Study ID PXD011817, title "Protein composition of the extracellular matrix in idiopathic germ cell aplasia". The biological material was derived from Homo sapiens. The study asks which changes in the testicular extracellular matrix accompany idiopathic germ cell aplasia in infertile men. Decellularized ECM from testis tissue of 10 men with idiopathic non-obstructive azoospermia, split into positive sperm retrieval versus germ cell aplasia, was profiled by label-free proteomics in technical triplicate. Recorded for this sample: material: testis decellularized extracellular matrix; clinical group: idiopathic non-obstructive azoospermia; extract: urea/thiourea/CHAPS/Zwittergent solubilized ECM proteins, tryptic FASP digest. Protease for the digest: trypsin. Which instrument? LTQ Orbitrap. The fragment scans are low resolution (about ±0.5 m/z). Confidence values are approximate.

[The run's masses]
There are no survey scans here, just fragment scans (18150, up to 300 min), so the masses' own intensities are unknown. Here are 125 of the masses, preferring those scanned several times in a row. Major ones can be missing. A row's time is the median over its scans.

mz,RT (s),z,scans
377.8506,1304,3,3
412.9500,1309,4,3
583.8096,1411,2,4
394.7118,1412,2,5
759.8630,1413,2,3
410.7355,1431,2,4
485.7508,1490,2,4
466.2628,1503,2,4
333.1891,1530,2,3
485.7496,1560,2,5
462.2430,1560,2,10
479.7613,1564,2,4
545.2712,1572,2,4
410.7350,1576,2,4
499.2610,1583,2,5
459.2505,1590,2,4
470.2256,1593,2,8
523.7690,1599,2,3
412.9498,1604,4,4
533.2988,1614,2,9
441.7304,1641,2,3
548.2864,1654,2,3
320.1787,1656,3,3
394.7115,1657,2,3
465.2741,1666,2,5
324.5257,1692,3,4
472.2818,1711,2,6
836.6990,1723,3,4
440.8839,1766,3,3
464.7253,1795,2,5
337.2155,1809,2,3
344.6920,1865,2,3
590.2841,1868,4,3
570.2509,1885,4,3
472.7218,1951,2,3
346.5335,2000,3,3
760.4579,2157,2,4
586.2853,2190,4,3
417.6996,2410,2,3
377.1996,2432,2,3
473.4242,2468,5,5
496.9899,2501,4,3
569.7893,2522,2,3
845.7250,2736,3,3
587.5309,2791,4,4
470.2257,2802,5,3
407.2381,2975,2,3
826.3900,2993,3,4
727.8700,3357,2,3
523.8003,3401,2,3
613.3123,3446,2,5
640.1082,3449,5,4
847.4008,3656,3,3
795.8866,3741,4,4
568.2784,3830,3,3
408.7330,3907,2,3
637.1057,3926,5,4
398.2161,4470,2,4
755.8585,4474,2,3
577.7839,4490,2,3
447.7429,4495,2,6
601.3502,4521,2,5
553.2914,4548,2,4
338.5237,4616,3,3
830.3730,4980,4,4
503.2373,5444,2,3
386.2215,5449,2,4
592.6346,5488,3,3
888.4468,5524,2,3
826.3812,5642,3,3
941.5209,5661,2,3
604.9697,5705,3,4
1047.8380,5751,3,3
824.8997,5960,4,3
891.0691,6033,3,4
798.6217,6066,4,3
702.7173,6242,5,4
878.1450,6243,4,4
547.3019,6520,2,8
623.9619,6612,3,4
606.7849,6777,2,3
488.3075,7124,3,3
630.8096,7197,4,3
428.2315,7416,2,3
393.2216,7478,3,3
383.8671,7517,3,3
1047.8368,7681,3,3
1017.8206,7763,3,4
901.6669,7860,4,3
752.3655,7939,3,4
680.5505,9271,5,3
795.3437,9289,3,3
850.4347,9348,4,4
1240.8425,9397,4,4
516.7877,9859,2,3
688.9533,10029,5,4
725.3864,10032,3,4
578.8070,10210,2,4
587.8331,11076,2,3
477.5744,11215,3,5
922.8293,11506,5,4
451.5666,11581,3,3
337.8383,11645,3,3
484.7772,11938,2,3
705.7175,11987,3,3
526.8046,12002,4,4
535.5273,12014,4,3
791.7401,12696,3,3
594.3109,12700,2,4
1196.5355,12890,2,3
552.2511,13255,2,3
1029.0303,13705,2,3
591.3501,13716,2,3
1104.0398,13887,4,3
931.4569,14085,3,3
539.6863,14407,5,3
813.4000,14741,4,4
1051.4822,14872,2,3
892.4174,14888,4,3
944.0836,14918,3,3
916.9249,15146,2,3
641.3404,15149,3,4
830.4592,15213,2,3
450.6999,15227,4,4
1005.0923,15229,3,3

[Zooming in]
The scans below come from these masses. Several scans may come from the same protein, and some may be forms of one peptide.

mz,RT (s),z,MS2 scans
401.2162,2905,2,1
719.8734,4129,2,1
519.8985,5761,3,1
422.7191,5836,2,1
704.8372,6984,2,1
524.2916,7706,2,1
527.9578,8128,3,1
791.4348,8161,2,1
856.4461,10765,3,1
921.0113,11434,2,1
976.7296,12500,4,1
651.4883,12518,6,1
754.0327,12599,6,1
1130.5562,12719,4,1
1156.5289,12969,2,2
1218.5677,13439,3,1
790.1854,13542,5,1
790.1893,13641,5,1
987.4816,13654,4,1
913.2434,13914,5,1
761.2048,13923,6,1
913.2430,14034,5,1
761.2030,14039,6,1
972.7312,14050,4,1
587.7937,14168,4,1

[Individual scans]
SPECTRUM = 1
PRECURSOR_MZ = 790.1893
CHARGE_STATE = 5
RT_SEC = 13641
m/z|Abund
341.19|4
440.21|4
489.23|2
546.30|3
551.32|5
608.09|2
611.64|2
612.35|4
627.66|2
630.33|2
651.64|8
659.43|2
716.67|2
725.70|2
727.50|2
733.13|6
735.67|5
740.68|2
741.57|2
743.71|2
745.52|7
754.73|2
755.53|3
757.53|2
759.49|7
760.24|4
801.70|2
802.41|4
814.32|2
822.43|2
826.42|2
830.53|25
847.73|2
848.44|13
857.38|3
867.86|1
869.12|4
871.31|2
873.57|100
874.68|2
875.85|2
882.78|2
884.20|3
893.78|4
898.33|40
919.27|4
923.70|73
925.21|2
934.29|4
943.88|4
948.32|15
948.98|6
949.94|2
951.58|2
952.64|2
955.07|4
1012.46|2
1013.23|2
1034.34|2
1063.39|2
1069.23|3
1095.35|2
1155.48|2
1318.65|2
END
Peaks accounted for:
755.53 → y_6
551.32 → y_9^2 +AC(+57.02)D
651.64 → y_11^2 +SI
630.33 → b_6
341.19 → b_3-H2O
440.21 → b_4-H2O
612.35 → b_6-H2O
Match: (+43.01)-DVTVTAIGIGDM(+15.99)FHEKHESENLYSIAC(+57.02)DKPQQVR
Confidence: speculative, 30%

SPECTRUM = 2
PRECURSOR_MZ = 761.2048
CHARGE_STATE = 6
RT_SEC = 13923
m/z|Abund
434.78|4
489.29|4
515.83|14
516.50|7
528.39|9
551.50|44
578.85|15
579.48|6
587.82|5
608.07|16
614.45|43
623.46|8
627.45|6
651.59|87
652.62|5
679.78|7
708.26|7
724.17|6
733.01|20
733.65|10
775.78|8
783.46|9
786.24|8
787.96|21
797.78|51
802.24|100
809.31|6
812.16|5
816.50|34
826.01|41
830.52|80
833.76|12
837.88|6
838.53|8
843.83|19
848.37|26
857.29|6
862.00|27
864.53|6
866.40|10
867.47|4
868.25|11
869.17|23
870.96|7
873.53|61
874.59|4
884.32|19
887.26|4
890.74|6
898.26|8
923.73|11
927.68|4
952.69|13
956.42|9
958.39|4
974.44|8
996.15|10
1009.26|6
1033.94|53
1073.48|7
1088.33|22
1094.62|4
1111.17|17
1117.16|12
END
Peaks accounted for:
627.45 → y_5
515.83 → y_8^2 +C(+57.02)DK
551.50 → y_9^2 +A
608.07 → y_10^2 +I
651.59 → y_11^2 +S
733.01 → y_12^2 +Y
873.53 → b_7
974.44 → b_8 +T
1073.48 → b_9 +V
587.82 → b_10^2 +T
623.46 → b_11^2 +A
996.15 → b_26^3
1117.16 → b_29^3 +LYS
956.42 → b_8-H2O
874.59 → b_7 13C
Match: (+43.01)-ALC(+57.02)DRDVTVTAIGIGDM(+15.99)FHEKHESENLYSIAC(+57.02)DKPQQVR
Confidence: speculative, 35%

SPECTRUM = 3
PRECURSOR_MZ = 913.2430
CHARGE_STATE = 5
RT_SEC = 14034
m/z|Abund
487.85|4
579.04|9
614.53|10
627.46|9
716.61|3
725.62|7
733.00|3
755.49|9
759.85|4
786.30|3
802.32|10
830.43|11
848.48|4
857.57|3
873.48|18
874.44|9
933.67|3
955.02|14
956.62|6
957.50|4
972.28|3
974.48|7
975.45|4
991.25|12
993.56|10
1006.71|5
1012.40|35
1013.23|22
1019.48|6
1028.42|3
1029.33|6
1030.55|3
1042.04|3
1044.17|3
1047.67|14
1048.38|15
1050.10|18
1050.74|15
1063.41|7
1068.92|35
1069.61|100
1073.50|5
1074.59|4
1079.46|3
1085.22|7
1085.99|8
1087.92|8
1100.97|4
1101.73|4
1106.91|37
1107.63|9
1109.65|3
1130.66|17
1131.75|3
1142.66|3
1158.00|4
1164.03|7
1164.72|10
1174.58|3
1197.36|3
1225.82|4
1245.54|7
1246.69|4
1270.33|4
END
Peaks accounted for:
627.46 → y_5
755.49 → y_6 +K
1101.73 → y_9 +AC(+57.02)D
993.56 → y_24^3
1012.40 → y_25^3 +G
1050.10 → y_26^3 +I
1068.92 → y_27^3 +G
1106.91 → y_28^3 +I
873.48 → b_7
974.48 → b_8 +T
1073.50 → b_9 +V
1174.58 → b_10 +T
1245.54 → b_11 +A
874.44 → b_7 13C
975.45 → b_8 13C
1074.59 → b_9 13C
1246.69 → b_11 13C
Match: (+43.01)-ALC(+57.02)DRDVTVTAIGIGDM(+15.99)FHEKHESENLYSIAC(+57.02)DKPQQVR
Confidence: fair, 75%

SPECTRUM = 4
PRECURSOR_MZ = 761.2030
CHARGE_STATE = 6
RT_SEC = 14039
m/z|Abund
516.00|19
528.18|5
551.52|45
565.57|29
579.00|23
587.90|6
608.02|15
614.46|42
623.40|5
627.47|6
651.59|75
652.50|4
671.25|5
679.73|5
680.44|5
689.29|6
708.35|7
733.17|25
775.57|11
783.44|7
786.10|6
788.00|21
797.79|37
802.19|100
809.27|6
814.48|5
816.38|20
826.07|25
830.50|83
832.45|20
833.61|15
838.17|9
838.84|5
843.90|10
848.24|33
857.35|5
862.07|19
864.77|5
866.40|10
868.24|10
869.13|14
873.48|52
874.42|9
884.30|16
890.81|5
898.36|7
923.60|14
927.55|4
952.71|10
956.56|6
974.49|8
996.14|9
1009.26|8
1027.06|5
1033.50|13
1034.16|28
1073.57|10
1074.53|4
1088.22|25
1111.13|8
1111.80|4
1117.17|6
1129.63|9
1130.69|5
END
Peaks accounted for:
627.47 → y_5
516.00 → y_8^2 +C(+57.02)DK
551.52 → y_9^2 +A
608.02 → y_10^2 +I
651.59 → y_11^2 +S
873.48 → b_7
974.49 → b_8 +T
1073.57 → b_9 +V
996.14 → b_26^3
874.42 → b_7 13C
1074.53 → b_9 13C
Match: (+43.01)-ALC(+57.02)DRDVTVTAIGIGDM(+15.99)FHEKHESENLYSIAC(+57.02)DKPQQVR
Confidence: speculative, 35%

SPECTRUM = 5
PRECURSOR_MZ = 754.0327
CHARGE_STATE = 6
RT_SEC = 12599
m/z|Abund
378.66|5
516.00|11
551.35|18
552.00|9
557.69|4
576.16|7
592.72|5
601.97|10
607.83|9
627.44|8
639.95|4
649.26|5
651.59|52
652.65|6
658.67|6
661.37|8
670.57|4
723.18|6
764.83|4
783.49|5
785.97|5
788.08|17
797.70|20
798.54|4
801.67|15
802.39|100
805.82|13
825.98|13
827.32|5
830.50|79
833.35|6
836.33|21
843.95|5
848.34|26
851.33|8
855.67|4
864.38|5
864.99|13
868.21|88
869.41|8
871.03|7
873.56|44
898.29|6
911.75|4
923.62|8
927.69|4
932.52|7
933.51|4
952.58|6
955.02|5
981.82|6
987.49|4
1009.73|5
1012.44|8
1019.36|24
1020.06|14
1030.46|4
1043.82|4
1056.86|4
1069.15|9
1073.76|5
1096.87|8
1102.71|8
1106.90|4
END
Peaks accounted for:
627.44 → y_5
551.35 → y_9^2
607.83 → y_10^2 +I
651.59 → y_11^2 +S
1069.15 → y_27^3
830.50 → b_7
601.97 → b_11^2
802.39 → a_7
516.00 → b_9^2 or y_8^2
1019.36 → b_27^3 or y_17^2
Match: ALC(+57.02)DRDVTVTAIGIGDM(+15.99)FHEKHESENLYSIAC(+57.02)DKPQQVR
Confidence: good, 90%

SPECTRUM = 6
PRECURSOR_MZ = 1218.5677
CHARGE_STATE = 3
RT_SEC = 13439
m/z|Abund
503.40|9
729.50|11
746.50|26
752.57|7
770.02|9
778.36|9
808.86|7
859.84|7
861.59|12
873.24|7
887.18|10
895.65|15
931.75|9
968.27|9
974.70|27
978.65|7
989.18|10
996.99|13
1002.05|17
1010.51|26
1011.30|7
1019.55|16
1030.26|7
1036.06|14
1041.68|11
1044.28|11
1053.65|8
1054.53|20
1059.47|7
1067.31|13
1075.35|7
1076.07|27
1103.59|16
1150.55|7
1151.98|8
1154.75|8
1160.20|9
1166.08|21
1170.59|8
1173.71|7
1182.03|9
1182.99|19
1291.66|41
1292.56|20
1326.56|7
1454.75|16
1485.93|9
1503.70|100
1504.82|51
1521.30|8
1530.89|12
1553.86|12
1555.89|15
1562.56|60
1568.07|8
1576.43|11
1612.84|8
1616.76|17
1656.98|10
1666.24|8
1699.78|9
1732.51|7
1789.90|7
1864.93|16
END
Peaks accounted for:
503.40 → y_4
746.50 → y_6 +QD
861.59 → y_7 +D
974.70 → y_8 +I
1103.59 → y_9 +E
1291.66 → y_11 +ST
1503.70 → y_13 +PD
752.57 → y_13^2
1616.76 → y_14 +L
808.86 → y_14^2
1864.93 → y_16 +TM(+15.99)
1562.56 → y_26^2
1612.84 → y_27^2 +T
1166.08 → y_30^3 +IAS
1170.59 → b_10
1326.56 → b_11 +R
1555.89 → b_13 +ND
778.36 → b_13^2
859.84 → b_14^2 +Y
1789.90 → b_15 +A
895.65 → b_15^2
1019.55 → b_17^2 +TM(+15.99)
1076.07 → b_18^2 +L
1182.03 → b_20^2 +PD
1454.75 → b_25^2
1576.43 → b_27^2 +QD
729.50 → y_6-NH3
1010.51 → b_17-H2O^2
1067.31 → b_18-H2O^2
1292.56 → y_11 13C
1504.82 → y_13 13C
Match: (+43.01)-DIASTPHELYRNDYATM(+15.99)LPDSTEIDQDTINR
Confidence: tentative, 55%

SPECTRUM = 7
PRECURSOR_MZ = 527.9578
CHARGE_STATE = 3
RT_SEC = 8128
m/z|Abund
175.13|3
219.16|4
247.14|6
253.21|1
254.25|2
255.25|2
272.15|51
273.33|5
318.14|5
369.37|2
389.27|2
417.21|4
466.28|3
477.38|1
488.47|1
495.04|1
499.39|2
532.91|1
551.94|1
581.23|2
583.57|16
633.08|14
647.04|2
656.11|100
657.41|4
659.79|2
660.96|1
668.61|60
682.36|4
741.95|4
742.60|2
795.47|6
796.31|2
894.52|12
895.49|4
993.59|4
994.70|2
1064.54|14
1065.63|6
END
Peaks accounted for:
175.13 → y_1 +R
272.15 → y_2 +P
583.57 → y_10^2
633.08 → y_11^2 +V
668.61 → y_12^2 +A
741.95 → y_13^2 +F
247.14 → b_2 +VF
318.14 → b_3 +A
417.21 → b_4 +V
656.11 → b_12^2
219.16 → a_2
Match: VFAVVITDGRHDPR
Confidence: firm, 99%

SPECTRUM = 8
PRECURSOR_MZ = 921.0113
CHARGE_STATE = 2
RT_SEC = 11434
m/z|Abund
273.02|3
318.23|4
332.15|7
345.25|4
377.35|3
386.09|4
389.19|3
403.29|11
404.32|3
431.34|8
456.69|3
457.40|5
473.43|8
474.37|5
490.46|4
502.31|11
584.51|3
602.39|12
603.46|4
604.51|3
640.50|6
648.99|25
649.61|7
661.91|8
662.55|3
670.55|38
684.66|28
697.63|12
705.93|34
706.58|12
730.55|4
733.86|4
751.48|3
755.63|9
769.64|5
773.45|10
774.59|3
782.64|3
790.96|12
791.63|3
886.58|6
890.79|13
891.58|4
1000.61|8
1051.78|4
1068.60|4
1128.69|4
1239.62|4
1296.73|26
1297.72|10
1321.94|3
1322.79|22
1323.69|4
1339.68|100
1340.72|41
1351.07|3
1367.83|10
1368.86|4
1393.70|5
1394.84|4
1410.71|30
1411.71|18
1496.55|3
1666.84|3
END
Peaks accounted for:
345.25 → y_3 +GLR
473.43 → y_4 +Q
602.39 → y_5 +E
773.45 → y_6 +K(+43.01)
886.58 → y_7 +L
1000.61 → y_8 +N
1128.69 → y_9 +Q
1339.68 → y_11 +PN
670.55 → y_11^2
1410.71 → y_12 +A
705.93 → y_12^2
755.63 → y_13^2 +V
790.96 → y_14^2 +A
332.15 → b_3 +LFA
431.34 → b_4 +V
502.31 → b_5 +A
1068.60 → b_10
1239.62 → b_11 +K(+43.01)
1666.84 → b_15
1322.79 → y_11-NH3
1393.70 → y_12-NH3
403.29 → a_4
603.46 → y_5 13C
774.59 → y_6 13C
1323.69 → y_11-NH3 13C
1340.72 → y_11 13C
1394.84 → y_12-NH3 13C
1411.71 → y_12 13C
Match: LFAVAPNQNLK(+43.01)EQGLR
Confidence: good, 90%

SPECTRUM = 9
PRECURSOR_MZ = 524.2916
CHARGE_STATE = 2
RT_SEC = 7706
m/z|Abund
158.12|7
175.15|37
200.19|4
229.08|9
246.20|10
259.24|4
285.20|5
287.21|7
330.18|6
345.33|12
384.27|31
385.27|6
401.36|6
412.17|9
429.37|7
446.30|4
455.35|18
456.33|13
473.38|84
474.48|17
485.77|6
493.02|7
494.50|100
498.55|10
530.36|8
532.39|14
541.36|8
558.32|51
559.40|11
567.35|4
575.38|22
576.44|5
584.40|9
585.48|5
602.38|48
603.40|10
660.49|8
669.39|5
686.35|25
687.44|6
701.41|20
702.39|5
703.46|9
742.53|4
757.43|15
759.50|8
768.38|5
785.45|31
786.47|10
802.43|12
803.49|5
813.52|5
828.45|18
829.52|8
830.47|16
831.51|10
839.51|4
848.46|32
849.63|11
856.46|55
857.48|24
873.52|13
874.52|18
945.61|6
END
Peaks accounted for:
175.15 → y_1 +R
246.20 → y_2 +A
345.33 → y_3 +V
473.38 → y_4 +Q
602.38 → y_5 +E
701.41 → y_6 +V
848.46 → y_7 +F
200.19 → b_1 +(+43.01)-R
446.30 → b_3 +FV
575.38 → b_4 +E
703.46 → b_5 +Q
802.43 → b_6 +V
873.52 → b_7 +A
158.12 → y_1-NH3
455.35 → y_4-H2O
584.40 → y_5-H2O
830.47 → y_7-H2O
330.18 → b_2-NH3
429.37 → b_3-NH3
558.32 → b_4-NH3
686.35 → b_5-NH3
785.45 → b_6-NH3
856.46 → b_7-NH3
474.48 → y_4 13C
559.40 → b_4-NH3 13C
576.44 → b_4 13C
603.40 → y_5 13C
687.44 → b_5-NH3 13C
702.39 → y_6 13C
786.47 → b_6-NH3 13C
803.49 → b_6 13C
849.63 → y_7 13C
857.48 → b_7-NH3 13C
Match: (+43.01)-RFVEQVAR
Confidence: good, 90%

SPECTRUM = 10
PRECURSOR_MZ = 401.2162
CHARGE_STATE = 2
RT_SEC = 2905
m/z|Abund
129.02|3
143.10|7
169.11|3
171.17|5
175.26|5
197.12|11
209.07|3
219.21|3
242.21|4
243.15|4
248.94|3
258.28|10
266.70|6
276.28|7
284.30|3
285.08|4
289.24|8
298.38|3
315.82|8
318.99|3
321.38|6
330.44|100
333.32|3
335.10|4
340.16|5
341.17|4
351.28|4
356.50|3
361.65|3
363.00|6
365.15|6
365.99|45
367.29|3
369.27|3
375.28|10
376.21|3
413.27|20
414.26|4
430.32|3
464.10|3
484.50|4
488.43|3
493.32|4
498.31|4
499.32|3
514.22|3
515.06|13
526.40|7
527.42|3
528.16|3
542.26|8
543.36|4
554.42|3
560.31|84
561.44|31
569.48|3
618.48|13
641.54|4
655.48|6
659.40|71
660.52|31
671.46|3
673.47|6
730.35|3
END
Peaks accounted for:
276.28 → y_2 +EK
413.27 → y_3 +H
560.31 → y_4 +F
659.40 → y_5 +V
330.44 → y_5^2
730.35 → y_6 +A
365.99 → y_6^2
143.10 → b_2 +AA
242.21 → b_3 +V
526.40 → b_5 +FH
258.28 → y_2-H2O
414.26 → y_3 13C
527.42 → b_5 13C
561.44 → y_4 13C
660.52 → y_5 13C
Match: AAVFHEK
Confidence: good, 90%

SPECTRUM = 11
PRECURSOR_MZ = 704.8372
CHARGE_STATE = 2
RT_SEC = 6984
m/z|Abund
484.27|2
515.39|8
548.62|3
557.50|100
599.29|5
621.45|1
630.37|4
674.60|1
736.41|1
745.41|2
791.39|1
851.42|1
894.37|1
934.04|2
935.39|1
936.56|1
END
Peaks accounted for:
515.39 → y_4
630.37 → y_5 +D
557.50 → y_9^2
Match: (+43.01)-HDPRDDDLNLR
Confidence: speculative, 35%

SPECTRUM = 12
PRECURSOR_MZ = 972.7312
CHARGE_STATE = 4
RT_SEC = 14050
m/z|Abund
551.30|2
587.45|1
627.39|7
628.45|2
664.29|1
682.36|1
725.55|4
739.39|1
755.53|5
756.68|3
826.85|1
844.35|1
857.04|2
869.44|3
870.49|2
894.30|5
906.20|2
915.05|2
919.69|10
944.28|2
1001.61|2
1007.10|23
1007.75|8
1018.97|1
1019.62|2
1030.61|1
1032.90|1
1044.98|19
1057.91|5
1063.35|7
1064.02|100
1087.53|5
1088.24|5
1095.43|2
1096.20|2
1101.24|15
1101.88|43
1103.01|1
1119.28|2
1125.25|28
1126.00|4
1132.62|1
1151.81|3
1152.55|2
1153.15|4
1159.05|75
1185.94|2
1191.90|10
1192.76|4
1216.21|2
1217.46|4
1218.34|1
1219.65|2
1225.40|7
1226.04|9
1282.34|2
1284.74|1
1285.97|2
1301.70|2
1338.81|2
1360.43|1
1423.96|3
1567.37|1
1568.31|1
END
Peaks accounted for:
627.39 → y_5
755.53 → y_6 +K
1101.88 → y_9 +AC(+57.02)D
1087.53 → y_18^2
725.55 → y_18^3
1151.81 → y_19^2 +K
857.04 → y_21^3 +HE
1423.96 → y_23^2 +MF
1044.98 → y_26^3 +IGD
1125.25 → y_29^3 +AIG
1159.05 → y_30^3 +T
1191.90 → y_31^3 +V
1225.40 → y_32^3 +T
1007.10 → y_25^3 or b_27^3
628.45 → y_5 13C
756.68 → y_6 13C
1103.01 → y_9 13C
Match: DVTVTAIGIGDMFHEKHESENLYSIAC(+57.02)DKPQQVR
Confidence: firm, 99%

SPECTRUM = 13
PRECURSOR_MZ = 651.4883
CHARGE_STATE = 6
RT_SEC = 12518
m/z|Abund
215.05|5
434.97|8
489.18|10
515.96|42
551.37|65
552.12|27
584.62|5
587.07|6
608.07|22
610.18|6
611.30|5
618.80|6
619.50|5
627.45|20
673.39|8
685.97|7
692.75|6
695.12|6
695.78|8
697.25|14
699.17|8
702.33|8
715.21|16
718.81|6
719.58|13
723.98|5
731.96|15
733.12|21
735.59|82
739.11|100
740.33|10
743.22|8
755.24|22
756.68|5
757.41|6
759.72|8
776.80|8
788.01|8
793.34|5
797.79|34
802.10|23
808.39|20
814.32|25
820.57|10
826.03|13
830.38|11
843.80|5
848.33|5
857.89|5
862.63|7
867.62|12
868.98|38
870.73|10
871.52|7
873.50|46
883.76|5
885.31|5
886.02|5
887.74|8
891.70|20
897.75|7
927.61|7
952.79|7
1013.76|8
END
Against scan 5, this peptide measures about 615.27 Da lighter. The peaks in common include that scan's y_5, y_9^2 and y_10^2. Moved by the same mass: scan 5's b_7 to 215.05 (b_2 here).
Peaks accounted for:
627.45 → y_5
515.96 → y_8^2 +C(+57.02)DK
551.37 → y_9^2 +A
608.07 → y_10^2 +I
733.12 → y_12^2 +YS
215.05 → b_2 +DV
757.41 → b_8
927.61 → b_10 +IG
802.10 → b_15^2
776.80 → b_21^3
814.32 → b_22^3 +L
870.73 → y_7 or b_9
Match: DVTVTAIGIGDM(+15.99)FHEKHESENLYSIAC(+57.02)DKPQQVR
Confidence: good, 90%

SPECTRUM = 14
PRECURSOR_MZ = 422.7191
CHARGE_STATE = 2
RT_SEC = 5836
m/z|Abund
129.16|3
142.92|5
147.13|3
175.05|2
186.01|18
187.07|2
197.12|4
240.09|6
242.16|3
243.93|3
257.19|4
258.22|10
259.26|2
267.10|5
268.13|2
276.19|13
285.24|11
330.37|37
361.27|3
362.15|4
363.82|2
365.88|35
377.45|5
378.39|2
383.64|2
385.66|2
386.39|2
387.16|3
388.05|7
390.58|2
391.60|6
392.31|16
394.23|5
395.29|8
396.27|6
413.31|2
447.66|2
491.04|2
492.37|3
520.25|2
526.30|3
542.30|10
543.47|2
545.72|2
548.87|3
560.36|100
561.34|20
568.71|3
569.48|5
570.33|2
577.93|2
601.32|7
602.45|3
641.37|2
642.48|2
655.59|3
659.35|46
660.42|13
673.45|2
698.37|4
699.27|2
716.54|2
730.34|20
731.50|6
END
Relative to scan 10, this peptide measures about 43.01 Da heavier. The peaks in common include scan 10's y_2, y_3, y_4, y_5, y_5^2, y_6 and y_6^2. Moved by the same mass: that scan's b_2 to 186.01, b_3 to 285.24.
Peaks accounted for:
147.13 → y_1 +K
276.19 → y_2 +E
413.31 → y_3 +H
560.36 → y_4 +F
659.35 → y_5 +V
330.37 → y_5^2
730.34 → y_6 +A
365.88 → y_6^2
186.01 → b_2 +(+43.01)-AA
285.24 → b_3 +V
698.37 → b_6 +FHE
129.16 → y_1-H2O
258.22 → y_2-H2O
395.29 → y_3-H2O
542.30 → y_4-H2O
641.37 → y_5-H2O
267.10 → b_3-H2O
257.19 → a_3
543.47 → y_4-H2O 13C
561.34 → y_4 13C
660.42 → y_5 13C
699.27 → b_6 13C
731.50 → y_6 13C
Match: (+43.01)-AAVFHEK
Confidence: fair, 75%

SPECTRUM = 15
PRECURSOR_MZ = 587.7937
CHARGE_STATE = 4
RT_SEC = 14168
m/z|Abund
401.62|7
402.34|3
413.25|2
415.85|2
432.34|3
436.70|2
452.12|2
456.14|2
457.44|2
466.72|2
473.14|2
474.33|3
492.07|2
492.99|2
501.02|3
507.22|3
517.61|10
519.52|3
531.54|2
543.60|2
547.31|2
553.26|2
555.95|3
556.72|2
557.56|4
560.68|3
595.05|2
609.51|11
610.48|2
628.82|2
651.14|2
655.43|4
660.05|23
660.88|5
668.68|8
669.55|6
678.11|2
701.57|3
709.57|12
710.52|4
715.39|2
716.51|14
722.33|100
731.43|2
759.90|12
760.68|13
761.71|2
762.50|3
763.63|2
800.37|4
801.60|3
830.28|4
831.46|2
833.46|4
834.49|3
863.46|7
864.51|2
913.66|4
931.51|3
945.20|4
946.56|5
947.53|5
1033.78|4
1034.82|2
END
Peaks accounted for:
413.25 → y_3 +HEK
863.46 → y_7
517.61 → y_9^2 +GI
609.51 → y_11^2 +AI
660.05 → y_12^2 +T
709.57 → y_13^2 +V
945.20 → y_17^2
668.68 → y_18^3 +D
722.33 → y_19^3 +C(+57.02)
931.51 → b_8
759.90 → y_14^2 or y_20^3
864.51 → y_7 13C
Match: ALC(+57.02)DRDVTVTAIGIGDMFHEK
Confidence: firm, 99%

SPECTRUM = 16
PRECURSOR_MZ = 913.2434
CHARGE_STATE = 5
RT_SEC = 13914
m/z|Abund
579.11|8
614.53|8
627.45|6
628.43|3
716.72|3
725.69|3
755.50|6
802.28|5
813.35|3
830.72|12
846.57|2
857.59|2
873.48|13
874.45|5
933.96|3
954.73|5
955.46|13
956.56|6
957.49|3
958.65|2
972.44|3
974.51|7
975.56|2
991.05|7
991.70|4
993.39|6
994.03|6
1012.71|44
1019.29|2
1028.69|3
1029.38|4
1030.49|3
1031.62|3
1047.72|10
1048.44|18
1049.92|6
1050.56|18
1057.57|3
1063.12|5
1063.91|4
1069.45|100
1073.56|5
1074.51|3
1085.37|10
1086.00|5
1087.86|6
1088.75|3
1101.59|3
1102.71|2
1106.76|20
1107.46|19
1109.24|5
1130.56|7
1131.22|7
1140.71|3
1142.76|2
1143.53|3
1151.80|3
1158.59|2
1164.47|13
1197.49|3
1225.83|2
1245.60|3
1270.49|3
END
Peaks accounted for:
627.45 → y_5
755.50 → y_6 +K
1101.59 → y_9 +AC(+57.02)D
1106.76 → y_28^3
873.48 → b_7
974.51 → b_8 +T
1073.56 → b_9 +V
1245.60 → b_11 +TA
628.43 → y_5 13C
874.45 → b_7 13C
975.56 → b_8 13C
1074.51 → b_9 13C
1102.71 → y_9 13C
Match: (+43.01)-ALC(+57.02)DRDVTVTAIGIGDM(+15.99)FHEKHESENLYSIAC(+57.02)DKPQQVR
Confidence: speculative, 35%

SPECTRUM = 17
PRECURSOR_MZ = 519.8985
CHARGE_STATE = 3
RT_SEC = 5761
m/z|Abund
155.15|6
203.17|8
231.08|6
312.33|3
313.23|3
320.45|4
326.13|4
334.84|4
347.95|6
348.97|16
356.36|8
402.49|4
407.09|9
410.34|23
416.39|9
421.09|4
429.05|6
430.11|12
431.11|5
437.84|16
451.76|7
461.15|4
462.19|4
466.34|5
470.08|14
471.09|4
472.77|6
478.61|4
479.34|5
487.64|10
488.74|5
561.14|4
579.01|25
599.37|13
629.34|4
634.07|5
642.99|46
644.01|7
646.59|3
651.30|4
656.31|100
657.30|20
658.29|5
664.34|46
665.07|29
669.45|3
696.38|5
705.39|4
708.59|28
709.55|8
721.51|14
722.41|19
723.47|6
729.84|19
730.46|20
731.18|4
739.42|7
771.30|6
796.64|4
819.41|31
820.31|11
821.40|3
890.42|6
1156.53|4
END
Peaks accounted for:
470.08 → y_3 +C(+57.02)YK
599.37 → y_4 +E
656.31 → y_5 +G
819.41 → y_6 +Y
410.34 → y_6^2
890.42 → y_7 +A
1156.53 → y_9 +HE
579.01 → y_9^2
664.34 → y_10^2 +K(+43.01)
729.84 → y_11^2 +M
231.08 → b_2 +VM
334.84 → b_5^2 +K(+43.01)HE
739.42 → b_6 +A
451.76 → b_7^2 +Y
651.30 → b_5-NH3
722.41 → b_6-NH3
203.17 → a_2
471.09 → y_3 13C
657.30 → y_5 13C
723.47 → b_6-NH3 13C
820.31 → y_6 13C
Match: VMK(+43.01)HEAYGEC(+57.02)YK
Confidence: good, 85%

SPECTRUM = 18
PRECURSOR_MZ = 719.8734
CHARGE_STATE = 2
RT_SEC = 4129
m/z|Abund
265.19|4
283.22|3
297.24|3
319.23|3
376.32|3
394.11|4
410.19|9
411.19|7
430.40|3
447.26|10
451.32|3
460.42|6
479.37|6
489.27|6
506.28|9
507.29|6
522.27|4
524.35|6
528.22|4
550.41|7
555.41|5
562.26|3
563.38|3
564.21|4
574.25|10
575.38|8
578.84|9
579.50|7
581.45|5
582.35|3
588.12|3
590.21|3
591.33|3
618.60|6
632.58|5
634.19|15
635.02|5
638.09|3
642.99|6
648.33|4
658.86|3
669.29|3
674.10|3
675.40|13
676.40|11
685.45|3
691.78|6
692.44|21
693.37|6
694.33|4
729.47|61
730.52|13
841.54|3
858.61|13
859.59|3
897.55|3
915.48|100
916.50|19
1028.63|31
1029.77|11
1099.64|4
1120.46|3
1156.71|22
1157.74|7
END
Peaks accounted for:
319.23 → y_3 +GSR
447.26 → y_4 +Q
575.38 → y_5 +K
729.47 → y_7 +PG
858.61 → y_8 +E
915.48 → y_9 +G
1028.63 → y_10 +L
1099.64 → y_11 +A
550.41 → y_11^2
1156.71 → y_12 +G
578.84 → y_12^2
642.99 → y_13^2 +Q
283.22 → b_3 +GPQ
524.35 → b_6 +GAL
581.45 → b_7 +G
841.54 → y_8-NH3
897.55 → y_9-H2O
265.19 → b_3-H2O
506.28 → b_6-H2O
692.44 → b_8-H2O
730.52 → y_7 13C
859.59 → y_8 13C
916.50 → y_9 13C
1029.77 → y_10 13C
1157.74 → y_12 13C
Match: GPQGALGEPGKQGSR
Confidence: firm, 99%

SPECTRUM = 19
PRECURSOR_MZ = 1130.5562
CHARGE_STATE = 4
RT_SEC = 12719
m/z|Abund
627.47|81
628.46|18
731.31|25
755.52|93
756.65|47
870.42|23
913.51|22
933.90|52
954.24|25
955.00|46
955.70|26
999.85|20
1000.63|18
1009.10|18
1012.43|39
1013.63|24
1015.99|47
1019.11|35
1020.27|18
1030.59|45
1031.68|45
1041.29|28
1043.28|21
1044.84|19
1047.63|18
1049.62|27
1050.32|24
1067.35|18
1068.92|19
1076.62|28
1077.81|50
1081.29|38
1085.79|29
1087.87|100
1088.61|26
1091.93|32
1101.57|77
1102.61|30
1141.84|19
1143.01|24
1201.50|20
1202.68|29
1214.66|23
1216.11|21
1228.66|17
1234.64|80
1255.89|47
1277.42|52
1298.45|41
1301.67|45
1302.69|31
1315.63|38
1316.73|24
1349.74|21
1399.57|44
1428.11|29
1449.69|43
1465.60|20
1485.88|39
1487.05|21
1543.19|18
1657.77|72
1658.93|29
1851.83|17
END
Compared with scan 12, this peptide measures about 631.30 Da heavier. The peaks in common include that scan's y_5, y_6, y_9 and y_18^2.
Peaks accounted for:
627.47 → y_5
755.52 → y_6 +K
870.42 → y_7 +D
1101.57 → y_9 +AC(+57.02)
1214.66 → y_10 +I
1301.67 → y_11 +S
1087.87 → y_18^2
1216.11 → y_20^2 +EK
1068.92 → y_27^3
731.31 → b_6
1202.68 → b_11
1315.63 → b_12 +I
1485.88 → b_14 +GI
1657.77 → b_16 +GD
1255.89 → b_33^3
913.51 → b_8-H2O
1019.11 → y_17^2 or b_27^3
1030.59 → y_8 or b_9
628.46 → y_5 13C
756.65 → y_6 13C
1102.61 → y_9 13C
1302.69 → y_11 13C
1316.73 → b_12 13C
1487.05 → b_14 13C
1658.93 → b_16 13C
Match: ALC(+57.02)DRDVTVTAIGIGDM(+15.99)FHEKHESENLYSIAC(+57.02)DKPQQVR
Confidence: firm, 98%

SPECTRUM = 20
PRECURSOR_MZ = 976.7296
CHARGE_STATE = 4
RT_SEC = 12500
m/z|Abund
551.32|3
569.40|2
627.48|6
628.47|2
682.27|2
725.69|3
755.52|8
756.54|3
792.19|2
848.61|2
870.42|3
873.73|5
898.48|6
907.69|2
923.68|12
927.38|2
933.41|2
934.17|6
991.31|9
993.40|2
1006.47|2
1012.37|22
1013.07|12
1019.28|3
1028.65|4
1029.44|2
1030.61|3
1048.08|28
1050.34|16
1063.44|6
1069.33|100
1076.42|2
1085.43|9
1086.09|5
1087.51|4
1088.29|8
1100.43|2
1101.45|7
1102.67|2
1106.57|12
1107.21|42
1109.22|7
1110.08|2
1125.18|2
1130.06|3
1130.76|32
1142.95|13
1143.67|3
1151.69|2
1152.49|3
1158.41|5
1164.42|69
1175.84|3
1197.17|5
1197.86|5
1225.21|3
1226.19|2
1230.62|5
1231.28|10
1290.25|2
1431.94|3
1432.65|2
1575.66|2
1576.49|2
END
The same neutral mass as scan 13, at another charge and at about the same time. The peaks in common include that scan's b_10, y_5 and y_9^2.
Peaks accounted for:
627.48 → y_5
755.52 → y_6 +K
1030.61 → y_8 +C(+57.02)D
551.32 → y_9^2 +A
1019.28 → y_17^2
1151.69 → y_19^2 +KH
1431.94 → y_23^2
1069.33 → y_27^3
927.38 → b_10
1107.21 → b_20^2
1164.42 → b_21^2 +N
1012.37 → y_25^3 or b_27^3
1142.95 → y_19-H2O^2 or y_19-NH3^2
628.47 → y_5 13C
756.54 → y_6 13C
Match: DVTVTAIGIGDM(+15.99)FHEKHESENLYSIAC(+57.02)DKPQQVR
Confidence: firm, 98%

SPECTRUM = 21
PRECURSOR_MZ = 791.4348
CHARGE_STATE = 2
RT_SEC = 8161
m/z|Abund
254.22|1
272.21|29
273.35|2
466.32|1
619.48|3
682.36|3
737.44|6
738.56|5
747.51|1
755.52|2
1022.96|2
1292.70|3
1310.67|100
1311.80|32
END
Peaks accounted for:
272.21 → y_2 +PR
737.44 → y_6
1310.67 → b_12
254.22 → y_2-H2O
1292.70 → b_12-H2O
1311.80 → b_12 13C
Match: VFAVVITDGRHDPR
Confidence: tentative, 60%

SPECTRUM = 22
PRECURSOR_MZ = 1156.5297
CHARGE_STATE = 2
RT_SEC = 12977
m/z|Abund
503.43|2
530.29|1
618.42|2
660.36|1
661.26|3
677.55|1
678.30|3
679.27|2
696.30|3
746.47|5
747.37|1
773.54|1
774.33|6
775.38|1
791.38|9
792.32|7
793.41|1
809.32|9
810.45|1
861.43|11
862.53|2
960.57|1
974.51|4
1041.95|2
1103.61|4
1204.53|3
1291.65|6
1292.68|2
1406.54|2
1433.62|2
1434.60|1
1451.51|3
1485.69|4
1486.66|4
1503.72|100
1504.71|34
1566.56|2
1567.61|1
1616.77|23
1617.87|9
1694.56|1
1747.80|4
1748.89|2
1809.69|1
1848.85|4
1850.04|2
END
Peaks accounted for:
503.43 → y_4
618.42 → y_5 +D
746.47 → y_6 +Q
861.43 → y_7 +D
974.51 → y_8 +I
1103.61 → y_9 +E
1204.53 → y_10 +T
1291.65 → y_11 +S
1503.72 → y_13 +PD
1616.77 → y_14 +L
1747.80 → y_15 +M
1848.85 → y_16 +T
696.30 → b_6
809.32 → b_7 +L
1451.51 → b_13
1566.56 → b_14 +D
1485.69 → y_13-H2O
678.30 → b_6-H2O
791.38 → b_7-H2O
1433.62 → b_13-H2O
747.37 → y_6 13C
810.45 → b_7 13C
862.53 → y_7 13C
1292.68 → y_11 13C
1504.71 → y_13 13C
1567.61 → b_14 13C
1617.87 → y_14 13C
1748.89 → y_15 13C
1850.04 → y_16 13C
Match: NDYATMLPDSTEIDQDTINR
Confidence: firm, 99%

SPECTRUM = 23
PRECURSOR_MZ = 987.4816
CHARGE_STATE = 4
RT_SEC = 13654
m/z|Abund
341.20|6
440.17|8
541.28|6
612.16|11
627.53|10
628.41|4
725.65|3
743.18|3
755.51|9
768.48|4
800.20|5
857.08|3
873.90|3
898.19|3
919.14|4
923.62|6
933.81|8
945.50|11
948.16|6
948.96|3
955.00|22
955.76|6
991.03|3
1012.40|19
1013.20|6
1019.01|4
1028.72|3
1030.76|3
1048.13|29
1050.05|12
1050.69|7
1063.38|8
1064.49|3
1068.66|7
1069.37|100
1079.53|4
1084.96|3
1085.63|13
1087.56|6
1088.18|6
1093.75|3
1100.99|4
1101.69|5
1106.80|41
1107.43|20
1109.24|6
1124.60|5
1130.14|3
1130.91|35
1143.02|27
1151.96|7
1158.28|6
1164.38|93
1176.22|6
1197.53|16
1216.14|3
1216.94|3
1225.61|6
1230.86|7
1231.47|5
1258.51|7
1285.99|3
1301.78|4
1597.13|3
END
Against scan 20, the neutral mass is about 43.01 Da heavier. Recurring here: scan 20's y_5, y_6, y_8 and y_17^2.
Peaks accounted for:
627.53 → y_5
755.51 → y_6 +K
1030.76 → y_8 +C(+57.02)D
1101.69 → y_9 +A
1301.78 → y_11 +SI
1019.01 → y_17^2
1087.56 → y_18^2 +H
1216.14 → y_20^2 +EK
1050.05 → y_26^3
1106.80 → y_28^3 +IG
1164.38 → y_30^3 +TA
1085.63 → b_11
341.20 → b_3-H2O
440.17 → b_4-H2O
541.28 → b_5-H2O
612.16 → b_6-H2O
1143.02 → y_19-H2O^2 or y_19-NH3^2
628.41 → y_5 13C
Match: (+43.01)-DVTVTAIGIGDM(+15.99)FHEKHESENLYSIAC(+57.02)DKPQQVR
Confidence: fair, 75%

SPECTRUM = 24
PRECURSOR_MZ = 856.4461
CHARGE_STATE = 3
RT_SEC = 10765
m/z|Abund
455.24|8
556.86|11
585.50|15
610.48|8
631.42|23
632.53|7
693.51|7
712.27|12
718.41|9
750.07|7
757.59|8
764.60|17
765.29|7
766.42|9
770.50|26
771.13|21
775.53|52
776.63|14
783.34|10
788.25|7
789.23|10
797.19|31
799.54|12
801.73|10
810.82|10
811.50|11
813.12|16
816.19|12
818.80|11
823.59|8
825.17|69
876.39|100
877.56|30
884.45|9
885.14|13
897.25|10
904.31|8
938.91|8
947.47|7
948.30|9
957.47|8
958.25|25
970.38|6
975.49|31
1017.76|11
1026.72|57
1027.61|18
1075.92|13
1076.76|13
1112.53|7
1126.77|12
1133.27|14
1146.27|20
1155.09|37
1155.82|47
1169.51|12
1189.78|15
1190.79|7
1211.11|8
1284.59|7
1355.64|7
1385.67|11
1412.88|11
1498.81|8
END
Peaks accounted for:
631.42 → y_6
718.41 → y_7 +S
775.53 → y_8 +G
876.39 → y_9 +T
975.49 → y_10 +V
1112.53 → y_11 +H
556.86 → y_11^2
1169.51 → y_12 +G
585.50 → y_12^2
1284.59 → y_13 +D
1385.67 → y_14 +T
693.51 → y_14^2
1498.81 → y_15 +I
750.07 → y_15^2
799.54 → y_16^2 +V
884.45 → y_18^2 +AV
958.25 → y_19^2 +F
1026.72 → y_20^2 +H
1075.92 → y_21^2 +V
1126.77 → y_22^2 +T
970.38 → b_9
797.19 → b_15^2
897.25 → b_17^2 +VT
1211.11 → b_24^2
957.47 → y_10-H2O
783.34 → b_7-NH3
770.50 → y_23^3 or b_23^3
1017.76 → b_20^2 or y_20-H2O^2
632.53 → y_6 13C
776.63 → y_8 13C
877.56 → y_9 13C
Match: SK(+43.01)GTVHFAVVITDGHVTGSPC(+57.02)GGIK
Confidence: tentative, 45%
Other contenders: (+43.01)-SKGTVHFAVVITDGHVTGSPC(+57.02)GGIK [tentative, 45%]
Localization is not certain.

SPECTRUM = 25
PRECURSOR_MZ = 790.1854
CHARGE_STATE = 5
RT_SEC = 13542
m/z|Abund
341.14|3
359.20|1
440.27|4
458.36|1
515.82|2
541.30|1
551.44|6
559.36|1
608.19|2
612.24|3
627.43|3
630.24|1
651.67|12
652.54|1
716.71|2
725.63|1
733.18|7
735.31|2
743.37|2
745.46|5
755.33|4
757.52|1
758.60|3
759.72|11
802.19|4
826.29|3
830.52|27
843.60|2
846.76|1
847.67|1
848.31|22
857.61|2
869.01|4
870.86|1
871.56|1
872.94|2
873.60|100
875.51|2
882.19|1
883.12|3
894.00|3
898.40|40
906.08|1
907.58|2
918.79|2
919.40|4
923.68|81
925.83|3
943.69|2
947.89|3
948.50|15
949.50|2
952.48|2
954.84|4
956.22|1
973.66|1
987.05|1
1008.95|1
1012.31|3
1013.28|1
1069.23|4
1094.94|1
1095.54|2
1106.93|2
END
Against scan 20, the neutral mass is about 43.00 Da heavier. Recurring here: that scan's y_5, y_6 and y_9^2.
Peaks accounted for:
627.43 → y_5
755.33 → y_6 +K
515.82 → y_8^2 +C(+57.02)D
551.44 → y_9^2 +A
651.67 → y_11^2 +SI
341.14 → b_3-H2O
440.27 → b_4-H2O
612.24 → b_6-H2O
Match: (+43.01)-DVTVTAIGIGDM(+15.99)FHEKHESENLYSIAC(+57.02)DKPQQVR
Confidence: good, 85%

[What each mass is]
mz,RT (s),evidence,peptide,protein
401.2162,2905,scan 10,AAVFHEK,COL6A2
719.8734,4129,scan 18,GPQGALGEPGKQGSR,COL6A2
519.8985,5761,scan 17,VMK(+43.01)HEAYGEC(+57.02)YK,COL6A2
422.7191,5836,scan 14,(+43.01)-AAVFHEK (uncertain),"COL6A2, if the peptide is right"
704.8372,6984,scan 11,(+43.01)-HDPRDDDLNLR (only a guess),"COL6A2, if the peptide is right"
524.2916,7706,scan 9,(+43.01)-RFVEQVAR,COL6A2
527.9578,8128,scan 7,VFAVVITDGRHDPR,COL6A2
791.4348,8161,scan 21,VFAVVITDGRHDPR (uncertain),"COL6A2, if the peptide is right"
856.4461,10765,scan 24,SK(+43.01)GTVHFAVVITDGHVTGSPC(+57.02)GGIK (site uncertain),COL6A2
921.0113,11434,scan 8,LFAVAPNQNLK(+43.01)EQGLR,COL6A2
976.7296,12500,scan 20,DVTVTAIGIGDM(+15.99)FHEKHESENLYSIAC(+57.02)DKPQQVR,COL6A2
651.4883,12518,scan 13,DVTVTAIGIGDM(+15.99)FHEKHESENLYSIAC(+57.02)DKPQQVR,COL6A2
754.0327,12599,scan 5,ALC(+57.02)DRDVTVTAIGIGDM(+15.99)FHEKHESENLYSIAC(+57.02)DKPQQVR,COL6A2
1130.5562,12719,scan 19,ALC(+57.02)DRDVTVTAIGIGDM(+15.99)FHEKHESENLYSIAC(+57.02)DKPQQVR,COL6A2
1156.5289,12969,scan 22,NDYATMLPDSTEIDQDTINR,COL6A2
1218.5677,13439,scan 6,(+43.01)-DIASTPHELYRNDYATM(+15.99)LPDSTEIDQDTINR (uncertain),"COL6A2, if the peptide is right"
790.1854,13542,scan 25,(+43.01)-DVTVTAIGIGDM(+15.99)FHEKHESENLYSIAC(+57.02)DKPQQVR,COL6A2
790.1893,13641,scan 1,(+43.01)-DVTVTAIGIGDM(+15.99)FHEKHESENLYSIAC(+57.02)DKPQQVR (only a guess),"COL6A2, if the peptide is right"
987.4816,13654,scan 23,(+43.01)-DVTVTAIGIGDM(+15.99)FHEKHESENLYSIAC(+57.02)DKPQQVR (uncertain),"COL6A2, if the peptide is right"
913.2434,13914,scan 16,(+43.01)-ALC(+57.02)DRDVTVTAIGIGDM(+15.99)FHEKHESENLYSIAC(+57.02)DKPQQVR (only a guess),"COL6A2, if the peptide is right"
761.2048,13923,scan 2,(+43.01)-ALC(+57.02)DRDVTVTAIGIGDM(+15.99)FHEKHESENLYSIAC(+57.02)DKPQQVR (only a guess),"COL6A2, if the peptide is right"
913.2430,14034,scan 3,(+43.01)-ALC(+57.02)DRDVTVTAIGIGDM(+15.99)FHEKHESENLYSIAC(+57.02)DKPQQVR (uncertain),"COL6A2, if the peptide is right"
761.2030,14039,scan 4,(+43.01)-ALC(+57.02)DRDVTVTAIGIGDM(+15.99)FHEKHESENLYSIAC(+57.02)DKPQQVR (only a guess),"COL6A2, if the peptide is right"
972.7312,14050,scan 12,DVTVTAIGIGDMFHEKHESENLYSIAC(+57.02)DKPQQVR,COL6A2
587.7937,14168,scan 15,ALC(+57.02)DRDVTVTAIGIGDMFHEK,COL6A2

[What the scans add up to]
- Scans 5, 7, 8, 9, 10, 12, 13, 15, 17, 18, 19, 20, 22, 24 and 25: 11 peptides of Collagen alpha-2(VI) chain (COL6A2, P12110). These scans cover residues 150-174, 187-202, 214-233, 237-248, 475-489, 725-738, 746-784, 854-861 and 994-1000 of its 1019 residues. Scans 1, 2, 3, 4, 6, 11, 14, 16, 21 and 23 may belong here too.